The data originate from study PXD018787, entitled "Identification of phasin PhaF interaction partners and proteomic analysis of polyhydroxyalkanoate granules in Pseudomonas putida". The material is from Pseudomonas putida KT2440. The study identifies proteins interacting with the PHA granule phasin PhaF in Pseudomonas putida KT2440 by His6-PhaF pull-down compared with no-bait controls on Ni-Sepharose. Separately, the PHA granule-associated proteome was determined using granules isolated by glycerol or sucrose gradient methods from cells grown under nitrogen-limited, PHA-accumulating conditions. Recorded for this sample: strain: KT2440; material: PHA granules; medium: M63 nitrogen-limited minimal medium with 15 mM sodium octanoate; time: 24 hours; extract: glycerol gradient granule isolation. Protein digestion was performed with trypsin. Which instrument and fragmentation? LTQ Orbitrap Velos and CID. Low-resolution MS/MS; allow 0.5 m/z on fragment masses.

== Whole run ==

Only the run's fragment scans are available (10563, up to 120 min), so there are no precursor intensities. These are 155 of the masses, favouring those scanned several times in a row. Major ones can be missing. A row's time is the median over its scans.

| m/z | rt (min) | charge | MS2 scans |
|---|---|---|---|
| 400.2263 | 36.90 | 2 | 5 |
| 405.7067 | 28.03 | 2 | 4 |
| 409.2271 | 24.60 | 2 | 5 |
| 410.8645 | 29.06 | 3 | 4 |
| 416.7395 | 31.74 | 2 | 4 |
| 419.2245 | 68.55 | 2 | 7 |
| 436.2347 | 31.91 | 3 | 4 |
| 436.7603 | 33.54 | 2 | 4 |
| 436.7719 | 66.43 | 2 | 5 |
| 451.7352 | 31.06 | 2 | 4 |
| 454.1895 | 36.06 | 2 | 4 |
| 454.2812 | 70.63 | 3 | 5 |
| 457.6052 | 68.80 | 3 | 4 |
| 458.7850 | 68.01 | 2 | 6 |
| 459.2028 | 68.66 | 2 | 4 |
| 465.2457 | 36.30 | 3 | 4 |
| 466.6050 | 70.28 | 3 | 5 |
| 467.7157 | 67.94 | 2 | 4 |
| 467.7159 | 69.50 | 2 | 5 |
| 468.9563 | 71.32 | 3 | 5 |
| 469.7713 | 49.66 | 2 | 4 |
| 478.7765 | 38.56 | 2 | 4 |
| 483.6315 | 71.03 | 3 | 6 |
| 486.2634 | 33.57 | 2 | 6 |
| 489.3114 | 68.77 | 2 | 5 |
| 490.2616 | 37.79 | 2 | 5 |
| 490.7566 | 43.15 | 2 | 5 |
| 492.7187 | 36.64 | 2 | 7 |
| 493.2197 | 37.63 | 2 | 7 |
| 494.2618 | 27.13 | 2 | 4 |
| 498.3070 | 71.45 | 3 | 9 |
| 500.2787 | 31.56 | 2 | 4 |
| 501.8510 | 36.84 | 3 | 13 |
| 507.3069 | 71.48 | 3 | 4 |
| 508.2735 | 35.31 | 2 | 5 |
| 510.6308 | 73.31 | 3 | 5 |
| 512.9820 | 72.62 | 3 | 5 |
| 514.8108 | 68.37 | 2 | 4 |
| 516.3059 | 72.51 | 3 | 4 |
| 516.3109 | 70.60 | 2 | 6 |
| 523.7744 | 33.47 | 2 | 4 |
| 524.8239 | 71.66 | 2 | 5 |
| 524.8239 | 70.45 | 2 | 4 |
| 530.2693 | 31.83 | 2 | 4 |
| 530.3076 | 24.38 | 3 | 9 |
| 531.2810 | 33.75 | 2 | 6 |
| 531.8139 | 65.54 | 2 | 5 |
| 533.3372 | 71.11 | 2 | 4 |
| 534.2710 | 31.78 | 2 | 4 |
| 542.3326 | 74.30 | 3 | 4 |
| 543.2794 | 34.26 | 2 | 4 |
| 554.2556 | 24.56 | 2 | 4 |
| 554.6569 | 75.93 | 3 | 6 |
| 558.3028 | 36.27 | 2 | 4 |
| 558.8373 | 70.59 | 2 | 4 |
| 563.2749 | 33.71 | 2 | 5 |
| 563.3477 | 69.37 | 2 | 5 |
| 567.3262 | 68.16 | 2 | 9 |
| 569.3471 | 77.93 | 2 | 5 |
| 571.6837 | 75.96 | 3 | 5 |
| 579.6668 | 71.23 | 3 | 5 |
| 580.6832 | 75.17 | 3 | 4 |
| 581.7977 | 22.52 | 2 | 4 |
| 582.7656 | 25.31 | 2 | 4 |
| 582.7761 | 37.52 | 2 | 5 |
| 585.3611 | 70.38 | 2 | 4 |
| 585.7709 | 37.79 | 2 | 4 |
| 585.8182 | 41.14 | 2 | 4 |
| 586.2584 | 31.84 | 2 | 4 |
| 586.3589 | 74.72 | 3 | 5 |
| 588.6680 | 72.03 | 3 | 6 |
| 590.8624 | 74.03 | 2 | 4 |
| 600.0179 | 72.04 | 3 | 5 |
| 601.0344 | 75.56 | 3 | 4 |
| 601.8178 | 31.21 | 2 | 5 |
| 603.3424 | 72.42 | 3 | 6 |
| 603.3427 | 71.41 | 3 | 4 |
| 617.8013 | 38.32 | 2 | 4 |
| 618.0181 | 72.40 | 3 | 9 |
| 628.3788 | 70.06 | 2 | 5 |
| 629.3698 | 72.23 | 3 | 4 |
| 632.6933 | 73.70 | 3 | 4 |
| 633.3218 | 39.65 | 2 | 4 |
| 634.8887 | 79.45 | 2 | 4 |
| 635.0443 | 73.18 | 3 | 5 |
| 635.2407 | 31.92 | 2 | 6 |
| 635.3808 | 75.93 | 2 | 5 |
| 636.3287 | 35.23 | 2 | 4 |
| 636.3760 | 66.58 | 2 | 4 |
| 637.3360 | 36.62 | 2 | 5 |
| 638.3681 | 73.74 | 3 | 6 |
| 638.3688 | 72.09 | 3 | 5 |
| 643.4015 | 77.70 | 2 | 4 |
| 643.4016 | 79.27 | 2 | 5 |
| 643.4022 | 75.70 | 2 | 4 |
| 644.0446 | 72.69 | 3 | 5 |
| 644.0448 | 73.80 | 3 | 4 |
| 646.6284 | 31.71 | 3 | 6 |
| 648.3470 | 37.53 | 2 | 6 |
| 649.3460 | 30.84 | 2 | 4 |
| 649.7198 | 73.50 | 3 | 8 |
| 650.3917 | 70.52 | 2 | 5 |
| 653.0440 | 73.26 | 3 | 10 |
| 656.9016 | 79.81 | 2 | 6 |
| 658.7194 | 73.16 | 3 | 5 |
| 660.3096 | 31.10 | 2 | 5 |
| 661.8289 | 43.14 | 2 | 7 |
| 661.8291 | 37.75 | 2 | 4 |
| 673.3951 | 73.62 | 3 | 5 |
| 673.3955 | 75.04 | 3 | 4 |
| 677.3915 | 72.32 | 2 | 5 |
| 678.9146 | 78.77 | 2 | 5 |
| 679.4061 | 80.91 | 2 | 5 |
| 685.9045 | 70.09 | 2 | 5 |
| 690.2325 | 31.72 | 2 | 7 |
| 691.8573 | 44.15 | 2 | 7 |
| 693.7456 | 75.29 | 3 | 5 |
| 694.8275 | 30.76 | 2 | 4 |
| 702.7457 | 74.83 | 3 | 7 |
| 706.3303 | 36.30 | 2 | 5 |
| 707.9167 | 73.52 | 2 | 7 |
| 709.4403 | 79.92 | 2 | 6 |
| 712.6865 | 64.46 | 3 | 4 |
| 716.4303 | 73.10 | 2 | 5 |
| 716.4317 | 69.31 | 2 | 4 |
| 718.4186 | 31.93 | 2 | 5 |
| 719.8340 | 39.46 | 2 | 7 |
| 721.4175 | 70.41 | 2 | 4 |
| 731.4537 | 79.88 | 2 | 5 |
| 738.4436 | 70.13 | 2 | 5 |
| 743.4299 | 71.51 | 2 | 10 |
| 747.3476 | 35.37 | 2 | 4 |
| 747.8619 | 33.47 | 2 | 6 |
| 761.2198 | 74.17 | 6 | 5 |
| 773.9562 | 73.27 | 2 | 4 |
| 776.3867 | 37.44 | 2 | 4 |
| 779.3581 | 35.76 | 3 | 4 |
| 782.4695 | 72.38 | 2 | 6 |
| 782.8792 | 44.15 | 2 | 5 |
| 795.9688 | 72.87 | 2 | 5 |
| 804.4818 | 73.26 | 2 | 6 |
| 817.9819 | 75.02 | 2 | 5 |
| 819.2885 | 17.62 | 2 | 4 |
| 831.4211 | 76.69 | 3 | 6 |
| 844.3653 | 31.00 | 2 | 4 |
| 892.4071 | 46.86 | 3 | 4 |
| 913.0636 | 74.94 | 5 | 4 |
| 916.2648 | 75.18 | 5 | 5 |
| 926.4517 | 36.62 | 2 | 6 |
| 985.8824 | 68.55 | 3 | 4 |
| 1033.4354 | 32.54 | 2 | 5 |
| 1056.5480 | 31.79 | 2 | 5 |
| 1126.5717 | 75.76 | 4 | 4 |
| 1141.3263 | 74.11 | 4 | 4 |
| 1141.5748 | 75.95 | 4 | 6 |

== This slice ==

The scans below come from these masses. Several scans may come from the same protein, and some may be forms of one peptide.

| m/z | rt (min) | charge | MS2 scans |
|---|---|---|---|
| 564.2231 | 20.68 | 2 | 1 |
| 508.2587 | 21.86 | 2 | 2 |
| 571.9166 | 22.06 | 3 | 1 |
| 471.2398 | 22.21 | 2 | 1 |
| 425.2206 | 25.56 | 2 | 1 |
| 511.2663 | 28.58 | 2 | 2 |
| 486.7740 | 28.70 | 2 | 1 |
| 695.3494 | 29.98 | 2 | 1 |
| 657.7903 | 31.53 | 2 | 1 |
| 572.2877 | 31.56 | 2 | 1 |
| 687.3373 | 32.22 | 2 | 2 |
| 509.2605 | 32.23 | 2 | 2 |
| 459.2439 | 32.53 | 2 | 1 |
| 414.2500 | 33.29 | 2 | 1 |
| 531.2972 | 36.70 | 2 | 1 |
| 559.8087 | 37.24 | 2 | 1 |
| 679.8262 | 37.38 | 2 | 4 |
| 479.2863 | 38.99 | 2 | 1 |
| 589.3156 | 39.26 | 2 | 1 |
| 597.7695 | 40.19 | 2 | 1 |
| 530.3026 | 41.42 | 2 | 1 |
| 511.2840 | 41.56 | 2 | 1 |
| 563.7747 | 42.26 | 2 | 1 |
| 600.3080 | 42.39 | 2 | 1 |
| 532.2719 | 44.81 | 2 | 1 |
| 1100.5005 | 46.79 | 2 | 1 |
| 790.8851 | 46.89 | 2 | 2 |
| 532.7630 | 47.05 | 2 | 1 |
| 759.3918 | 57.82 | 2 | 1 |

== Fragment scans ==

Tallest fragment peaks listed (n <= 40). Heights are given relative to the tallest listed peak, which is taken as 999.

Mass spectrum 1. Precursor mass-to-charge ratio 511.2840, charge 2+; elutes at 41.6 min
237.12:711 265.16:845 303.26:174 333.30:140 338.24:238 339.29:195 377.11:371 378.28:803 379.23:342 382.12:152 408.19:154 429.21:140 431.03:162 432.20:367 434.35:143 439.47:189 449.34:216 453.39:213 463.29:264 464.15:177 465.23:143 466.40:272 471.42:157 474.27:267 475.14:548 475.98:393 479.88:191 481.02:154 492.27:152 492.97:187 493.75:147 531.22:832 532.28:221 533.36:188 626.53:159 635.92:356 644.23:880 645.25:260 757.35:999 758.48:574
Fragment annotation: 303.26 y2+ +QR, 432.20 y3+ +E, 531.22 y4+ +V, 644.23 y5+ +I, 757.35 y6+ +L, 265.16 b2+ +TY, 378.28 b3+ +L, 237.12 a2+, 532.28 y4+ isotope, 645.25 y5+ isotope, 758.48 y6+ isotope
Likeliest peptide: TYLIVEQR
ID confidence: near certain, 99%
Runners-up: -
From: Lipoprotein (PP_0576, Q88QB8)

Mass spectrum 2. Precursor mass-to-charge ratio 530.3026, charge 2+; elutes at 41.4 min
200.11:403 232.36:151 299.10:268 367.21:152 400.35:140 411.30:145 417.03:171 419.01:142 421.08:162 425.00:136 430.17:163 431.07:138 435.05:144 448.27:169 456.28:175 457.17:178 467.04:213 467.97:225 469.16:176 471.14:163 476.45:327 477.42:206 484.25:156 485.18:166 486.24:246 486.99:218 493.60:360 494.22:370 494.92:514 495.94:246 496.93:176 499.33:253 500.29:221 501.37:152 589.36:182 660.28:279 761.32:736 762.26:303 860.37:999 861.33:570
Fragment annotation: 476.45 y4+, 589.36 y5+ +L, 660.28 y6+ +A, 761.32 y7+ +T, 860.37 y8+ +V, 494.92 y9++ +Q, 200.11 b2+ +AQ, 299.10 b3+ +V, 400.35 b4+ +T, 471.14 b5+ +A, 762.26 y7+ isotope, 861.33 y8+ isotope
Likeliest peptide: AQVTALDTLK
ID confidence: near certain, 99%
Runners-up: -
From: Imelysin-like domain-containing protein (PP_0909, Q88PE1)

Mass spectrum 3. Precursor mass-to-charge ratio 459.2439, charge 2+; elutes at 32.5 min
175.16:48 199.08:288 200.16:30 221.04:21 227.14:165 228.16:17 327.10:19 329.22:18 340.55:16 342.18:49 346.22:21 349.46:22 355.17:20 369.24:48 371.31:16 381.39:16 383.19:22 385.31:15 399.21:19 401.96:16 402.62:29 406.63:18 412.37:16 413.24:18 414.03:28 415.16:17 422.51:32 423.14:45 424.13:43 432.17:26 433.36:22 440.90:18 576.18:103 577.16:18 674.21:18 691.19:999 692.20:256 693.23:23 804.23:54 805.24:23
Fragment annotation: 175.16 y1+ +R, 576.18 y4+ +QC(cam)L, 691.19 y5+ +D, 346.22 y5++, 804.23 y6+ +I, 402.62 y6++, 227.14 b2+ +II, 342.18 b3+ +D, 199.08 a2+, 577.16 y4+ isotope, 692.20 y5+ isotope, 805.24 y6+ isotope
Likeliest peptide: IIDQC(cam)LR
ID confidence: very likely, 95%
Runners-up: -
From: NADH-quinone oxidoreductase subunit C/D (nuoC, Q88FH5)

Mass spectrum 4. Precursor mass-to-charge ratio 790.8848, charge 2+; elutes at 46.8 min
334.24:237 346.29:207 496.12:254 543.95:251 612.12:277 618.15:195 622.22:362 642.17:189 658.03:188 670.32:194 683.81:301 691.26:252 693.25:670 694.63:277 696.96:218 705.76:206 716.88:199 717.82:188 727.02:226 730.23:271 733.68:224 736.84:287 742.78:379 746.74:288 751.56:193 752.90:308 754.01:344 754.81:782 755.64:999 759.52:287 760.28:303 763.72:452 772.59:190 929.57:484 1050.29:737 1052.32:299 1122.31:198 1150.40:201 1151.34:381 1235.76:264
Fragment annotation: 346.29 y3+ +GNR, 622.22 y5+ +YI, 693.25 y6+ +A, 1050.29 y9+ +PM(ox)I, 1151.34 y10+ +T, 683.81 y12++ +VD, 727.02 y13++ +S, 1122.31 b10+
Likeliest peptide: QSVDTPM(ox)IAYIGNR
ID confidence: near certain, 99%
Runners-up: -
From: Glycine-glutamate dipeptide porin (opdP, Q88PG7)

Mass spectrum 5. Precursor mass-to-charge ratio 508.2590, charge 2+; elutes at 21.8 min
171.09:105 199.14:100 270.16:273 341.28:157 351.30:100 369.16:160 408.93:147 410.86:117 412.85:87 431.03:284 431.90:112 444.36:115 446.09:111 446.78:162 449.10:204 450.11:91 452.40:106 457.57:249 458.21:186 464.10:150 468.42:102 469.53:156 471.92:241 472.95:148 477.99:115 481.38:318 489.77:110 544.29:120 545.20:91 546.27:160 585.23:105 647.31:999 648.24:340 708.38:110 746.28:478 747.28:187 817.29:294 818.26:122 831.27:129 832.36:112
Fragment annotation: 431.03 y3+ +QQR, 546.27 y4+ +D, 647.31 y5+ +T, 746.28 y6+ +V, 817.29 y7+ +A, 199.14 b2+ +TP, 270.16 b3+ +A, 369.16 b4+ +V, 585.23 b6+ +TD, 351.30 b4-H2O+, 171.09 a2+, 431.90 y3+ isotope, 648.24 y5+ isotope, 747.28 y6+ isotope, 818.26 y7+ isotope
Likeliest peptide: TPAVTDQQR
ID confidence: near certain, 99%
Runners-up: -
From: Outer membrane lipoprotein Blc (PP_4032, Q88FQ5)

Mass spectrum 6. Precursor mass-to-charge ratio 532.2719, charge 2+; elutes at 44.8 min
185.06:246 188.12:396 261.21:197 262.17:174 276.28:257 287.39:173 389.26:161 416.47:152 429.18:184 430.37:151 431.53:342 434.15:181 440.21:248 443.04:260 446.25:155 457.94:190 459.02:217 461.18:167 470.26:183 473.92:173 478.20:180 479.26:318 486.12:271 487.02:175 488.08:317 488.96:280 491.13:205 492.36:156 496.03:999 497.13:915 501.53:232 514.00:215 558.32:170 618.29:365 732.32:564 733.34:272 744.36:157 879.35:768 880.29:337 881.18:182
Fragment annotation: 276.28 y2+ +EK, 389.26 y3+ +L, 618.29 y6+ +GGD, 732.32 y7+ +N, 879.35 y8+ +F, 440.21 y8++, 185.06 b2+ +AL, 446.25 b4+ +FN, 429.18 b4-NH3+, 733.34 y7+ isotope, 880.29 y8+ isotope
Likeliest peptide: ALFNGGDLEK
ID confidence: near certain, 99%
Runners-up: -
From: Cytochrome c4 (cc, Q88RK3)

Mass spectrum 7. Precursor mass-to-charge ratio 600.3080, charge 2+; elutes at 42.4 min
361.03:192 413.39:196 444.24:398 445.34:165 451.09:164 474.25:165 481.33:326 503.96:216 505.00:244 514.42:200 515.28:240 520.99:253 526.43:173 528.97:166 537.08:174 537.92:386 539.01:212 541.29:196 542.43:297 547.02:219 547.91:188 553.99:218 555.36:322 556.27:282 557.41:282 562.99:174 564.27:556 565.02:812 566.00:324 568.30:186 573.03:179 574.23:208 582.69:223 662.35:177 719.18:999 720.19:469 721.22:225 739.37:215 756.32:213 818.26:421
Fragment annotation: 444.24 y4+, 515.28 y5+ +A, 662.35 y6+ +F, 719.18 y7+ +G, 818.26 y8+ +V, 481.33 b5+, 756.32 b8+ +GFA, 739.37 b8-NH3+, 445.34 y4+ isotope, 720.19 y7+ isotope
Likeliest peptide: GPVQVGFAPDGR
ID confidence: very likely, 90%
Runners-up: -
From: Beta-propeller fold lactonase family protein (PP_5392, Q88BZ1)

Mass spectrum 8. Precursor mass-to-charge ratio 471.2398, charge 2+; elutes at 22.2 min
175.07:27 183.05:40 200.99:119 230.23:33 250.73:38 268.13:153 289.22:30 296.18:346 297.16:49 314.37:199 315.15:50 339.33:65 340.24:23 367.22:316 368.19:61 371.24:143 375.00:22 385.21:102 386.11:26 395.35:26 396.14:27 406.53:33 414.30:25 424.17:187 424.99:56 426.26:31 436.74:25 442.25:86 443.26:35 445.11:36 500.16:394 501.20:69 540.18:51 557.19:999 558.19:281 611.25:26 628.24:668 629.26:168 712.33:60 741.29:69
Fragment annotation: 175.07 y1+ +R, 289.22 y2+ +N, 500.16 y4+ +PN, 250.73 y4++, 557.19 y5+ +G, 628.24 y6+ +A, 741.29 y7+ +I, 371.24 y7++, 200.99 b2+ +EA, 442.25 b5+ +IAG, 540.18 y5-NH3+, 611.25 y6-NH3+, 183.05 b2-H2O+, 296.18 b3-H2O+, 367.22 b4-H2O+, 424.17 b5-H2O+, 385.21 b4+ or y3-H2O+, 368.19 b4-H2O+ isotope, 424.99 b5-H2O+ isotope, 443.26 b5+ isotope, 501.20 y4+ isotope, 558.19 y5+ isotope, 629.26 y6+ isotope
Likeliest peptide: EAIAGPNNR
ID confidence: near certain, 99%
Runners-up: -
From: Glycine-glutamate dipeptide porin (opdP, Q88PG7)

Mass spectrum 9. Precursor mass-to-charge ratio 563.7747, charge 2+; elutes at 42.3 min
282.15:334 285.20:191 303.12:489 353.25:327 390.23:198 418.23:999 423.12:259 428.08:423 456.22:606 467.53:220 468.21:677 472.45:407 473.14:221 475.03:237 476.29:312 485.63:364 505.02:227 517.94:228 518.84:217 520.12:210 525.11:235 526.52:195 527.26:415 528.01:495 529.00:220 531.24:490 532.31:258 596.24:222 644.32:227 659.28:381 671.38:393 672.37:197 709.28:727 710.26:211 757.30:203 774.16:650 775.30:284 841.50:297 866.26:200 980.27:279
Fragment annotation: 303.12 y2+ +QR, 418.23 y3+ +D, 531.24 y4+ +L, 659.28 y5+ +Q, 774.16 y6+ +D, 423.12 y7++ +A, 282.15 b3+ +(pyro)-QAV, 353.25 b4+ +A, 468.21 b5+ +D, 596.24 b6+ +Q, 709.28 b7+ +L, 285.20 y2-H2O+, 757.30 y6-NH3+, 710.26 b7+ isotope, 775.30 y6+ isotope
Likeliest peptide: (pyro)-QAVADQLDQR
ID confidence: near certain, 99%
Runners-up: -
From: Lipoprotein (PP_0576, Q88QB8)

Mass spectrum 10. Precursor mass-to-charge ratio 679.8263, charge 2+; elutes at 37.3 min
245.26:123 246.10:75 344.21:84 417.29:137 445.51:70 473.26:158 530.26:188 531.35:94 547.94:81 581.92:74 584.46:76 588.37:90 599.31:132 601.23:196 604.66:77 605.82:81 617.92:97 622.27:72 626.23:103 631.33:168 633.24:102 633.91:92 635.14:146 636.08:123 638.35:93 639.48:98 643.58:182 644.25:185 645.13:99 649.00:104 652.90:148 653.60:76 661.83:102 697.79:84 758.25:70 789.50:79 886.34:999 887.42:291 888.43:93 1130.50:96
Fragment annotation: 417.29 y3+ +QNR, 530.26 y4+ +L, 601.23 y5+ +A, 789.50 y7+ +TS, 886.34 y8+ +P, 1130.50 y10+ +DE, 344.21 b3+ +LDD, 473.26 b4+ +E, 758.25 b7+ +PTS, 584.46 y5-NH3+, 887.42 y8+ isotope
Likeliest peptide: LDDEPTSALQNR
ID confidence: near certain, 99%
Runners-up: -
From: TonB-dependent receptor (PP_4171, Q88FC7)

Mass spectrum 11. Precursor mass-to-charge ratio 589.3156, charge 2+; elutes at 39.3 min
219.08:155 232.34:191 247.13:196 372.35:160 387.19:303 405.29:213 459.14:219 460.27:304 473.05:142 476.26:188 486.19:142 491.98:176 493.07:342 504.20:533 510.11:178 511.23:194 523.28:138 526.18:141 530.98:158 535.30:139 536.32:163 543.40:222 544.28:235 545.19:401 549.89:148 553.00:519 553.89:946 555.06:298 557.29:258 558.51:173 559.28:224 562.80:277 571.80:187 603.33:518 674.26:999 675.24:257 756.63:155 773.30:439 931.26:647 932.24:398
Fragment annotation: 232.34 y2+ +GR, 603.33 y6+, 674.26 y7+ +A, 773.30 y8+ +V, 931.26 y10+ +SA, 247.13 b2+ +FV, 405.29 b4+ +SA, 504.20 b5+ +V, 486.19 b5-H2O+, 557.29 b6-H2O+, 219.08 a2+, 476.26 a5+, 387.19 b4-H2O+ or y8++, 675.24 y7+ isotope, 932.24 y10+ isotope
Likeliest peptide: FVSAVANSGIGR
ID confidence: very likely, 90%
Runners-up: -
From: NADH-quinone oxidoreductase subunit L (nuoL, Q88FG7)

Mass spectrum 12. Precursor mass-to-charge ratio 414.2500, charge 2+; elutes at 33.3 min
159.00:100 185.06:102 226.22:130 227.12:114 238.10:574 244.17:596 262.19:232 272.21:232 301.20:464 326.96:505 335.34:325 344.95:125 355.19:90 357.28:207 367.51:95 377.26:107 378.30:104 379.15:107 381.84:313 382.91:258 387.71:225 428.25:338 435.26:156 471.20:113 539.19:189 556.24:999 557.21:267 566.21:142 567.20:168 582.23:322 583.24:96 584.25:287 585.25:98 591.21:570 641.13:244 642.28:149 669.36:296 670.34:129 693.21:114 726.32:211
Fragment annotation: 357.28 y3+ +LPK, 428.25 y4+ +A, 556.24 y5+ +Q, 669.36 y6+ +I, 335.34 y6++, 726.32 y7+ +G, 159.00 b2+ +TG, 272.21 b3+ +I, 471.20 b5+ +QA, 584.25 b6+ +L, 566.21 b6-H2O+, 567.20 b6-NH3+, 244.17 y2+ or a3+, 557.21 y5+ isotope, 585.25 b6+ isotope, 670.34 y6+ isotope
Likeliest peptide: TGIQALPK
ID confidence: near certain, 99%
Runners-up: -
From: Glutamate / aspartate ABC transporter-permease subunit (gltJ, Q88NY3)

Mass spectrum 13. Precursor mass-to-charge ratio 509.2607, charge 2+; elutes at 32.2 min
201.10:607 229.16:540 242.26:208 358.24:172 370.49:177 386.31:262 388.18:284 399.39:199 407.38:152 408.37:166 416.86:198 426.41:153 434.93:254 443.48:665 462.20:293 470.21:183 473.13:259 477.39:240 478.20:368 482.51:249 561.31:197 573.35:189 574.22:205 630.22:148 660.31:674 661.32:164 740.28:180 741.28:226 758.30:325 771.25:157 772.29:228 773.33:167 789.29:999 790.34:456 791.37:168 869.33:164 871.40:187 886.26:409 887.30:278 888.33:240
Fragment annotation: 388.18 y3+ +LQK, 573.35 y5+ +GQ, 660.31 y6+ +S, 789.29 y7+ +E, 229.16 b2+ +DL, 358.24 b3+ +E, 630.22 b6+ +SGQ, 871.40 b8+ +LQ, 771.25 y7-H2O+, 772.29 y7-NH3+, 201.10 a2+, 661.32 y6+ isotope, 790.34 y7+ isotope
Likeliest peptide: DLESGQLQK
ID confidence: near certain, 98%
Runners-up: -
From: Probable efflux pump periplasmic linker TtgA (ttgA, Q88N30)

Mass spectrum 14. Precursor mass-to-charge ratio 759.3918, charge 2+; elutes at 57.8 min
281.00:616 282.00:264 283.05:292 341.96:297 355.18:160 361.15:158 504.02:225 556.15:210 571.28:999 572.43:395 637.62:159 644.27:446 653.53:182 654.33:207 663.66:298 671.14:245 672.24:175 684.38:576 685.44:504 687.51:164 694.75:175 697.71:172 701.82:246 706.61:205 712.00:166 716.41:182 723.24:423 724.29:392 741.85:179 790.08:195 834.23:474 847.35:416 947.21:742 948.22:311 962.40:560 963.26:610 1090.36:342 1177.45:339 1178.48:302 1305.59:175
Fragment annotation: 361.15 y3+ +TLK, 571.28 y5+ +PL, 684.38 y6+ +L, 847.35 y7+ +Y, 962.40 y8+ +D, 1090.36 y9+ +Q, 1177.45 y10+ +S, 1305.59 y11+ +Q, 653.53 y11++, 701.82 y12++ +P, 556.15 b5+, 671.14 b6+ +D, 834.23 b7+ +Y, 947.21 b8+ +L, 572.43 y5+ isotope, 948.22 b8+ isotope, 1178.48 y10+ isotope
Likeliest peptide: DPQSQDYLPLTLK
ID confidence: near certain, 99%
Runners-up: -
From: Glycine-glutamate dipeptide porin (opdP, Q88PG7)

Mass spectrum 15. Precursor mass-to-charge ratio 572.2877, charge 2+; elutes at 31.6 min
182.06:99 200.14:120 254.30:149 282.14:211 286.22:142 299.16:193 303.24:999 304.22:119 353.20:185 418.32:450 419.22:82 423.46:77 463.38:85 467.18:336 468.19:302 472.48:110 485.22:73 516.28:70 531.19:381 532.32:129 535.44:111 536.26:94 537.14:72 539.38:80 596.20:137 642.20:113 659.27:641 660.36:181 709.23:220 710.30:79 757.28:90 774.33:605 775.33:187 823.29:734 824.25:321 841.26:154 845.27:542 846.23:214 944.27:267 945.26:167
Against scan 9, the neutral mass is about 17.03 Da heavier. Shared peaks include that scan's y2+, y3+, y4+, y5+, y6+ and y7++. Shifted by that mass: scan 9's b3+ to 299.16, b5+ to 485.22.
Fragment annotation: 303.24 y2+ +QR, 418.32 y3+ +D, 531.19 y4+ +L, 659.27 y5+ +Q, 774.33 y6+ +D, 845.27 y7+ +A, 423.46 y7++, 944.27 y8+ +V, 200.14 b2+ +QA, 299.16 b3+ +V, 485.22 b5+ +AD, 841.26 b8+ +QLD, 642.20 y5-NH3+, 757.28 y6-NH3+, 182.06 b2-H2O+, 282.14 b3-NH3+, 353.20 b4-NH3+, 467.18 b5-H2O+, 596.20 b6-NH3+, 709.23 b7-NH3+, 823.29 b8-H2O+, 419.22 y3+ isotope, 532.32 y4+ isotope, 660.36 y5+ isotope, 710.30 b7-NH3+ isotope, 775.33 y6+ isotope, 824.25 b8-H2O+ isotope, 846.23 y7+ isotope, 945.26 y8+ isotope
Likeliest peptide: QAVADQLDQR
ID confidence: near certain, 99%
Runners-up: -
From: Lipoprotein (PP_0576, Q88QB8)

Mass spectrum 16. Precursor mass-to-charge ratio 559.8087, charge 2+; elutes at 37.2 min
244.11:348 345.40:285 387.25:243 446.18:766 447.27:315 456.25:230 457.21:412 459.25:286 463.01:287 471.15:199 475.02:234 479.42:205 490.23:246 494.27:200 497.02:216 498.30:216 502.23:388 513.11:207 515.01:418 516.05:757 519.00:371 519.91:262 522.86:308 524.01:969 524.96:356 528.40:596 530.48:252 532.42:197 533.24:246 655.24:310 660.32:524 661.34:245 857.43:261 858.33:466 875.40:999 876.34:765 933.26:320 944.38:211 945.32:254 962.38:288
Fragment annotation: 446.18 y4+, 660.32 y6+ +TL, 875.40 y8+ +NT, 962.38 y9+ +S, 244.11 b2+ +(cam)-VS, 459.25 b4+ +NT, 944.38 b9+, 857.43 y8-H2O+, 655.24 b6-H2O+, 447.27 y4+ isotope, 661.34 y6+ isotope
Likeliest peptide: (cam)-VSNTTLTLGR
ID confidence: likely, 70%
Runners-up: -
From: Glycine-glutamate dipeptide porin (opdP, Q88PG7), if the peptide is right

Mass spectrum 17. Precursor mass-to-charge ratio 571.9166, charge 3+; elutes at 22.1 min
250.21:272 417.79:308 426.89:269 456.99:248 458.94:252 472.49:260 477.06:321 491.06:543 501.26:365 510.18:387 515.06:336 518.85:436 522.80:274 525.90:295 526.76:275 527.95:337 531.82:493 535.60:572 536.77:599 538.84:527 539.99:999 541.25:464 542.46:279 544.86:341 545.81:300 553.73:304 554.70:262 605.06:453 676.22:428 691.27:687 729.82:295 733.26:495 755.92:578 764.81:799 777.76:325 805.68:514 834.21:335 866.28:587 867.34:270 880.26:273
Fragment annotation: 605.06 y5+, 676.22 y6+ +A, 733.26 y7+ +G, 834.21 y8+ +T, 417.79 y8++, 764.81 y15++, 880.26 b9+, 491.06 b10++ +T
Likeliest peptide: NAEQASHAATGADDEAR
ID confidence: very likely, 90%
Runners-up: -
From: Methyl-accepting chemotaxis protein McpS (mcpS, Q88E10)

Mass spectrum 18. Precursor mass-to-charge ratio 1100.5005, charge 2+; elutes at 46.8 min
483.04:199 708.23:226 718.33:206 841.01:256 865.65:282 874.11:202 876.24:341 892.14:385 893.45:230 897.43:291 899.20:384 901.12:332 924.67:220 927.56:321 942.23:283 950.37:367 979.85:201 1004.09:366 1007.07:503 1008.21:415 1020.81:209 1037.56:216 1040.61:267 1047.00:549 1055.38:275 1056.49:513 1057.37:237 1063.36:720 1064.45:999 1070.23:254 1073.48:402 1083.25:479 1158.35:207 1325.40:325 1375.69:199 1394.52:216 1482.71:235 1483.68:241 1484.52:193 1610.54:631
Fragment annotation: 892.14 y9+, 1007.07 y10+ +D, 1482.71 y15+, 1610.54 y16+ +Q, 718.33 b7+, 876.24 b9+ +AS, 874.11 y9-H2O+, 1394.52 y14-NH3+, 1483.68 y15+ isotope
Likeliest peptide: SSSEQAQASGFIDGQSLSGSTR
ID confidence: very likely, 90%
Runners-up: -
From: Glycine-glutamate dipeptide porin (opdP, Q88PG7)

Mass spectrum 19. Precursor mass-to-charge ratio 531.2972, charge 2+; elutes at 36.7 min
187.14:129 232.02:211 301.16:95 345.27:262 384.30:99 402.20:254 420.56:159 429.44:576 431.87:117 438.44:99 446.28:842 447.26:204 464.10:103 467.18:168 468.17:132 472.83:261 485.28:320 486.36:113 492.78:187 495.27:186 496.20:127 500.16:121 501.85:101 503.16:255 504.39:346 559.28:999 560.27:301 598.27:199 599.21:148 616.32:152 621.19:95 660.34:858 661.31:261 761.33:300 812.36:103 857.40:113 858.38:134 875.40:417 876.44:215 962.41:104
Fragment annotation: 232.02 y2+ +GR, 345.27 y3+ +L, 446.28 y4+ +T, 559.28 y5+ +L, 660.34 y6+ +T, 761.33 y7+ +T, 875.40 y8+ +N, 438.44 y8++, 962.41 y9+ +S, 187.14 b2+ +VS, 301.16 b3+ +N, 402.20 b4+ +T, 503.16 b5+ +T, 616.32 b6+ +L, 857.40 y8-H2O+, 858.38 y8-NH3+, 384.30 b4-H2O+, 485.28 b5-H2O+, 598.27 b6-H2O+, 812.36 b8-H2O+, 447.26 y4+ isotope, 486.36 b5-H2O+ isotope, 560.27 y5+ isotope, 661.31 y6+ isotope, 876.44 y8+ isotope
Likeliest peptide: VSNTTLTLGR
ID confidence: near certain, 99%
Runners-up: -
From: Glycine-glutamate dipeptide porin (opdP, Q88PG7)

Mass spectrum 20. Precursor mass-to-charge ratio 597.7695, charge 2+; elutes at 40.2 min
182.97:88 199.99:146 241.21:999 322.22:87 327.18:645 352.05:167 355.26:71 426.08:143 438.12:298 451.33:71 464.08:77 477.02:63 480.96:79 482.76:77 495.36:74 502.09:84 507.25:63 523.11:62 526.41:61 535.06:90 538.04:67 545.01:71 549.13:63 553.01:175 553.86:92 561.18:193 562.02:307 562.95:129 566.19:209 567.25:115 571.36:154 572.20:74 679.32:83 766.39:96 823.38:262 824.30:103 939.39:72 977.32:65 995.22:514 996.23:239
Fragment annotation: 322.22 y2+ +FR, 451.33 y3+ +E, 566.19 y4+ +D, 679.32 y5+ +L, 766.39 y6+ +S, 823.38 y7+ +G, 995.22 y9+ +GD, 562.02 y10++ +Q, 199.99 b2+ +AQ, 549.13 y4-NH3+, 977.32 y9-H2O+, 182.97 b2-NH3+, 355.26 b4-NH3+, 824.30 y7+ isotope, 996.23 y9+ isotope
Likeliest peptide: AQGDGSLDEFR
ID confidence: near certain, 99%
Runners-up: -
From: Glycine-glutamate dipeptide porin (opdP, Q88PG7)

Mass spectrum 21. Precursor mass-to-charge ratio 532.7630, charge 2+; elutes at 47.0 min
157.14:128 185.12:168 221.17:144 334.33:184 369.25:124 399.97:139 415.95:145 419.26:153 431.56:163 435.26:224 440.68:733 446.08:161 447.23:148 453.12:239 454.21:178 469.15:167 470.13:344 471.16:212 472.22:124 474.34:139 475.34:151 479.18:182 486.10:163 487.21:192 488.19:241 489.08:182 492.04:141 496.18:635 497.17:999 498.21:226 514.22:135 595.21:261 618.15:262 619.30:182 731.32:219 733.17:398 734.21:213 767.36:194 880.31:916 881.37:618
Against scan 6, the neutral mass is about 0.98 Da heavier. Recurring here: that scan's b2+, y6+ and y8++.
Fragment annotation: 618.15 y6+, 733.17 y7+ +N(deam), 880.31 y8+ +F, 440.68 y8++, 497.17 y9++ +L, 185.12 b2+ +AL, 157.14 a2+, 419.26 a4+, 486.10 b5-H2O+ or y4-H2O+, 487.21 b5-NH3+ or y4-NH3+, 734.21 y7+ isotope, 881.37 y8+ isotope
Likeliest peptide: ALFN(deam)GGDLEK
ID confidence: toss-up, 60%
Runners-up: -
From: Cytochrome c4 (cc, Q88RK3), if the peptide is right

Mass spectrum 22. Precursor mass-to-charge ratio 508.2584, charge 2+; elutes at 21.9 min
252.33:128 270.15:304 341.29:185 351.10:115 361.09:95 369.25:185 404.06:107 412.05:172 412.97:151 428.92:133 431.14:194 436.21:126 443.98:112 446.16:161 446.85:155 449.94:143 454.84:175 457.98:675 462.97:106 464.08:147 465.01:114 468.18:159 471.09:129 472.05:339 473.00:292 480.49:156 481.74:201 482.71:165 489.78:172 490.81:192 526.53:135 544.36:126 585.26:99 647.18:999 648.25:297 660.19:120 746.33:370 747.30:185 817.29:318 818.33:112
The same precursor as scan 5 and at about the same time. The peaks in common include scan 5's b3+, b4+, b6+, y3+, y5+, y6+ and y7+.
Fragment annotation: 431.14 y3+ +QQR, 647.18 y5+ +TD, 746.33 y6+ +V, 817.29 y7+ +A, 457.98 y8++ +P, 270.15 b3+ +TPA, 369.25 b4+ +V, 585.26 b6+ +TD, 351.10 b4-H2O+, 648.25 y5+ isotope, 747.30 y6+ isotope, 818.33 y7+ isotope
Likeliest peptide: TPAVTDQQR
ID confidence: near certain, 99%
Runners-up: -
From: Outer membrane lipoprotein Blc (PP_4032, Q88FQ5)

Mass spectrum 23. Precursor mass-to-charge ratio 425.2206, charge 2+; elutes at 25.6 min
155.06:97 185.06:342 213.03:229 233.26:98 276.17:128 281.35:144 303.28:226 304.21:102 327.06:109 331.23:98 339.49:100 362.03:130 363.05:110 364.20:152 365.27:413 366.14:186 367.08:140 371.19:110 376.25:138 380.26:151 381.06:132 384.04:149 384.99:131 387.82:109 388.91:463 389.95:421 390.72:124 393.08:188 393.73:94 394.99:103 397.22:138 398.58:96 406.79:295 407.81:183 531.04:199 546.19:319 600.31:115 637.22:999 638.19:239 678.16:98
Fragment annotation: 393.08 y3+ +M(ox)VK, 637.22 y5+ +ED, 213.03 b2+ +VI, 185.06 a2+, 638.19 y5+ isotope
Likeliest peptide: VIEDM(ox)VK
ID confidence: likely, 75%
Runners-up: -
From: NAD(P) transhydrogenase subunit beta (pntB, Q88RH4), if the peptide is right

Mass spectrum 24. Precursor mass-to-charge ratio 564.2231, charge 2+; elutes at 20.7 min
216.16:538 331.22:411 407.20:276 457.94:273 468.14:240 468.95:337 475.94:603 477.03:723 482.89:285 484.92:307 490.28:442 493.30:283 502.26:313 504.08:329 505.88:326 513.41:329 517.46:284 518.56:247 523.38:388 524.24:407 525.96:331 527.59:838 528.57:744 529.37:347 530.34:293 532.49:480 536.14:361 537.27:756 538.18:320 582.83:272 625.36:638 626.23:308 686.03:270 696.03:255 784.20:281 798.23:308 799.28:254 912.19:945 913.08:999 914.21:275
Fragment annotation: 407.20 y3+ +TMR, 625.36 y5+ +AM(ox), 912.19 y8+ +DGD, 216.16 b2+ +TN, 331.22 b3+ +D, 626.23 y5+ isotope
Likeliest peptide: TNDGDAM(ox)TMR
ID confidence: very likely, 90%
Runners-up: TNDGDAMTM(ox)R (long shot, 5%)
From: Cytochrome c4 (cc, Q88RK3)

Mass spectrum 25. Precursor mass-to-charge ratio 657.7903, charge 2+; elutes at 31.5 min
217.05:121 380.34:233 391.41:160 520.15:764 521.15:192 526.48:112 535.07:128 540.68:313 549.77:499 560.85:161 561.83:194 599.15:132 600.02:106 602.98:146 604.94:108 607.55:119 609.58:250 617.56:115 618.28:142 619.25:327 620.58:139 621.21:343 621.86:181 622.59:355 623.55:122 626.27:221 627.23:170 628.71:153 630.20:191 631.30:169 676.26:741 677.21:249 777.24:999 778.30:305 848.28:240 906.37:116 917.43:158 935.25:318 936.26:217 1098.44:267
Fragment annotation: 520.15 y4+, 619.25 y5+ +V, 676.26 y6+ +G, 777.24 y7+ +T, 848.28 y8+ +A, 935.25 y9+ +S, 1098.44 y10+ +Y, 549.77 y10++, 217.05 b2+ +SE, 917.43 y9-H2O+, 621.21 b6-H2O+, 906.37 b9-H2O+, 380.34 y7-H2O++ or b3+, 521.15 y4+ isotope, 677.21 y6+ isotope, 778.30 y7+ isotope, 936.26 y9+ isotope
Likeliest peptide: SEYSATGVETDR
ID confidence: near certain, 99%
Runners-up: -
From: Glycine-glutamate dipeptide porin (opdP, Q88PG7)

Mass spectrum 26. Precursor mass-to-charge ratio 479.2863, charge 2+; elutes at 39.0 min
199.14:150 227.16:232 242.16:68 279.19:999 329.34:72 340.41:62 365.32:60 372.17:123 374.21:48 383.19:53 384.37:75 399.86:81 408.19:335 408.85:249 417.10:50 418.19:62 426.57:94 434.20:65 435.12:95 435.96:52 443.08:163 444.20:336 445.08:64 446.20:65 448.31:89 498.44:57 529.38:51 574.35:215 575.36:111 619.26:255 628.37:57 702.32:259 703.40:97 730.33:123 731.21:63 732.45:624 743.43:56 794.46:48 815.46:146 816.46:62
Fragment annotation: 574.35 y5+, 702.32 y6+ +Q, 815.46 y7+ +L, 408.19 y7++, 444.20 y8++ +A, 384.37 b4+, 498.44 b5+ +N, 242.16 y2-H2O+, 794.46 b8-NH3+, 703.40 y6+ isotope, 816.46 y7+ isotope
Likeliest peptide: AALQNSILK
ID confidence: near certain, 98%
Runners-up: -
From: NADH-quinone oxidoreductase subunit C/D (nuoC, Q88FH5)

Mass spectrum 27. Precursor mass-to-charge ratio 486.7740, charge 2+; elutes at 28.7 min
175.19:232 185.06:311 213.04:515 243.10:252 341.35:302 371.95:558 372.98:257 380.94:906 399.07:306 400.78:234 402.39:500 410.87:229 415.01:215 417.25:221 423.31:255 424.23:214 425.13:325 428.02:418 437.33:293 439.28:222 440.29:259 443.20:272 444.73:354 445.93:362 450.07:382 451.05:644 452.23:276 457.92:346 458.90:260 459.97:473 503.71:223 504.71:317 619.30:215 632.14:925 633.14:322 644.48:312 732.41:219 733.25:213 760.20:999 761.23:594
Fragment annotation: 632.14 y5+, 760.20 y6+ +Q, 437.33 y7++ +L, 213.04 b2+ +VL, 428.02 b4+ +QS, 185.06 a2+, 633.14 y5+ isotope, 761.23 y6+ isotope
Likeliest peptide: VLQSQIER
ID confidence: near certain, 99%
Runners-up: -
From: histidine kinase (phoQ, Q88NM0)

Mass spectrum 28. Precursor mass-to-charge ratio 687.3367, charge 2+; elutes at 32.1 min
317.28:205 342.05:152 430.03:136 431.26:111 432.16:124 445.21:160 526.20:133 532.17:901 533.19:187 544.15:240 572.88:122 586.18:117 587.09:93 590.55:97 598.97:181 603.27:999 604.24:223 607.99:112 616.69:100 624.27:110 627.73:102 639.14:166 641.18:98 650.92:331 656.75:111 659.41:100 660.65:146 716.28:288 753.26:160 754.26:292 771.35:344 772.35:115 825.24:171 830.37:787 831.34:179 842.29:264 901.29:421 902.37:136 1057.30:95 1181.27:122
Fragment annotation: 445.21 y4+, 532.17 y5+ +S, 603.27 y6+ +A, 716.28 y7+ +L, 830.37 y8+ +N, 901.29 y9+ +A, 572.88 y11++ +DQ, 544.15 b6+, 771.35 b8+ +NL, 842.29 b9+ +A, 1057.30 b11+ +SQ, 586.18 y6-NH3+, 526.20 b6-H2O+, 641.18 b7-NH3+, 753.26 b8-H2O+, 754.26 b8-NH3+, 825.24 b9-NH3+, 533.19 y5+ isotope, 604.24 y6+ isotope, 772.35 b8+ isotope, 831.34 y8+ isotope, 902.37 y9+ isotope
Likeliest peptide: SAADQANLASQAAR
ID confidence: near certain, 99%
Runners-up: -
From: Uncharacterized protein (PP_5551, A0A140FWA4)

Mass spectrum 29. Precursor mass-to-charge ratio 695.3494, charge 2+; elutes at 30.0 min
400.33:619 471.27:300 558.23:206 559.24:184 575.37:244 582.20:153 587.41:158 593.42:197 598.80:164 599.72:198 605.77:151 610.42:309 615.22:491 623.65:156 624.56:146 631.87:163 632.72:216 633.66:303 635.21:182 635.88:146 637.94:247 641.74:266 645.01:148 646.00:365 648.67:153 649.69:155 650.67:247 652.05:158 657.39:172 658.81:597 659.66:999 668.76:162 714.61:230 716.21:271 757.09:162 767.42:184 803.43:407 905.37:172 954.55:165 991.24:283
Fragment annotation: 400.33 y3+ +PQR, 471.27 y4+ +A, 558.23 y5+ +S, 615.22 y6+ +G, 716.21 y7+ +T, 803.43 y8+ +S, 991.24 y10+ +ST, 610.42 y12++ +LD, 659.66 y13++ +V, 587.41 b6+
Likeliest peptide: AVLDSTSTGSAPQR
ID confidence: near certain, 99%
Runners-up: -
From: Metabolite MFS transporter, MHS family (PP_2569, Q88JS8)

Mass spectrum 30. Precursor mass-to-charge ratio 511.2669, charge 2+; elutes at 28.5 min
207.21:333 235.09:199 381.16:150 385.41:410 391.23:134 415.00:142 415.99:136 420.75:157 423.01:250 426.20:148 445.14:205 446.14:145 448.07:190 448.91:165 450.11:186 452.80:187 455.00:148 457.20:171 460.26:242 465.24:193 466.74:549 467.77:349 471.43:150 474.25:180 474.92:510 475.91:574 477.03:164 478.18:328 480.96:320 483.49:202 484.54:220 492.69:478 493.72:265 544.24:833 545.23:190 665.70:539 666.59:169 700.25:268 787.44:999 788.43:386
Fragment annotation: 457.20 y4+, 544.24 y5+ +S, 700.25 y7+ +GV, 787.44 y8+ +S, 235.09 b2+ +YA, 478.18 b5+ +SGV, 460.26 b5-H2O+, 207.21 a2+, 545.23 y5+ isotope, 788.43 y8+ isotope
Likeliest peptide: YASGVSVNPK
ID confidence: very likely, 90%
Runners-up: -
From: ATP-binding protein (PP_3024, Q88IH5)

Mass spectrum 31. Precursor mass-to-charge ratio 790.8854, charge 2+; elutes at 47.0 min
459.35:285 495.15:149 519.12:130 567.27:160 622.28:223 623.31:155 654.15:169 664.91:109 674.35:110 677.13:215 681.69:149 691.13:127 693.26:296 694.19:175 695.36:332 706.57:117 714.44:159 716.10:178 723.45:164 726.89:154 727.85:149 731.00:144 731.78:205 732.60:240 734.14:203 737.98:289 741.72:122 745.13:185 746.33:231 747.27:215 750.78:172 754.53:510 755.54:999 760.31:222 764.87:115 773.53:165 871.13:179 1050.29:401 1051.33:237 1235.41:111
The same precursor as scan 4 and at about the same time. The peaks in common include that scan's y5+, y6+, y9+ and y13++.
Fragment annotation: 459.35 y4+, 622.28 y5+ +Y, 693.26 y6+ +A, 1050.29 y9+ +PM(ox)I, 726.89 y13++, 1235.41 b11+, 694.19 y6+ isotope, 1051.33 y9+ isotope
Likeliest peptide: QSVDTPM(ox)IAYIGNR
ID confidence: very likely, 90%
Runners-up: -
From: Glycine-glutamate dipeptide porin (opdP, Q88PG7)

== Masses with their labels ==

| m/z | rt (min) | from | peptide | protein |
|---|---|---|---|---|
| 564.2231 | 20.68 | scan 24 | TNDGDAM(ox)TMR (site uncertain) | Cytochrome c4 (Q88RK3) |
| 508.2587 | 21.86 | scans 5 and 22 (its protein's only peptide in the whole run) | TPAVTDQQR | Outer membrane lipoprotein Blc (Q88FQ5) (rests on one peptide) |
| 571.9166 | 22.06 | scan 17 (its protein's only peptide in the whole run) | NAEQASHAATGADDEAR | mcpS (rests on one peptide) |
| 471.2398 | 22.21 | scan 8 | EAIAGPNNR | opdP |
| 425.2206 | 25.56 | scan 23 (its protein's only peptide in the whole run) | VIEDM(ox)VK (uncertain) | pntB, if the peptide is right (rests on one peptide) |
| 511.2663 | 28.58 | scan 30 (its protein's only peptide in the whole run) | YASGVSVNPK | ATP-binding protein (Q88IH5) (rests on one peptide) |
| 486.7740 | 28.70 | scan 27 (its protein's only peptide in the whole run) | VLQSQIER | phoQ (rests on one peptide) |
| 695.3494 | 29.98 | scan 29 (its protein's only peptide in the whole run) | AVLDSTSTGSAPQR | Metabolite MFS transporter, MHS family (Q88JS8) (rests on one peptide) |
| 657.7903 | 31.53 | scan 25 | SEYSATGVETDR | opdP |
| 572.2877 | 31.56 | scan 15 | QAVADQLDQR | Lipoprotein (Q88QB8) |
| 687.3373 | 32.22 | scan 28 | SAADQANLASQAAR | Uncharacterized protein (A0A140FWA4) |
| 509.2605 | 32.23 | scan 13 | DLESGQLQK | ttgA |
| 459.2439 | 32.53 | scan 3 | IIDQC(cam)LR | nuoC |
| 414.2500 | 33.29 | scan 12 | TGIQALPK | gltJ |
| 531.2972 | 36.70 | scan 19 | VSNTTLTLGR | opdP |
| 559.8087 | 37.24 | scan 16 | (cam)-VSNTTLTLGR (uncertain) | opdP, if the peptide is right |
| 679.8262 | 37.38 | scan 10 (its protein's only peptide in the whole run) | LDDEPTSALQNR | TonB-dependent receptor (Q88FC7) (rests on one peptide) |
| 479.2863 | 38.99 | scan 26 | AALQNSILK | nuoC |
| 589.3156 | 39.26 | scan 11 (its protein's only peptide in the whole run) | FVSAVANSGIGR | nuoL (rests on one peptide) |
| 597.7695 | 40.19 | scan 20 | AQGDGSLDEFR | opdP |
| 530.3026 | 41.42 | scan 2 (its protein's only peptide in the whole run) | AQVTALDTLK | Imelysin-like domain-containing protein (Q88PE1) (rests on one peptide) |
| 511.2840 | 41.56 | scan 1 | TYLIVEQR | Lipoprotein (Q88QB8) |
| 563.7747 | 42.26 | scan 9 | (pyro)-QAVADQLDQR | Lipoprotein (Q88QB8) |
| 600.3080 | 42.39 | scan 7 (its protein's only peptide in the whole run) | GPVQVGFAPDGR | Beta-propeller fold lactonase family protein (Q88BZ1) (rests on one peptide) |
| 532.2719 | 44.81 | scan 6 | ALFNGGDLEK | Cytochrome c4 (Q88RK3) |
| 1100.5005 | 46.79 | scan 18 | SSSEQAQASGFIDGQSLSGSTR | opdP |
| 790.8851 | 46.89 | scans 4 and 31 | QSVDTPM(ox)IAYIGNR | opdP |
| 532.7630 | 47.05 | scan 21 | ALFN(deam)GGDLEK (uncertain) | Cytochrome c4 (Q88RK3), if the peptide is right |
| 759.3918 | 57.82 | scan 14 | DPQSQDYLPLTLK | opdP |

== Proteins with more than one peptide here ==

- Scans 1, 9 and 15: 2 peptides of Lipoprotein (PP_0576, Q88QB8). These scans cover residues 65-74 and 91-98 of its 189 residues.
- Scans 3 and 26: 2 peptides of NADH-quinone oxidoreductase subunit C/D (nuoC, Q88FH5). These scans cover residues 391-399 and 473-479 of its 593 residues.
- Scans 4, 8, 14, 18, 19, 20, 25 and 31: 7 peptides of Glycine-glutamate dipeptide porin (opdP, Q88PG7). These scans cover residues 23-57, 125-133, 158-181, 223-234 and 439-449 of its 459 residues. Scan 16 may belong here too.
- Scans 6 and 24: 2 peptides of Cytochrome c4 (cc, Q88RK3). These scans cover residues 120-129 and 174-183 of its 205 residues. Scan 21 may belong here too.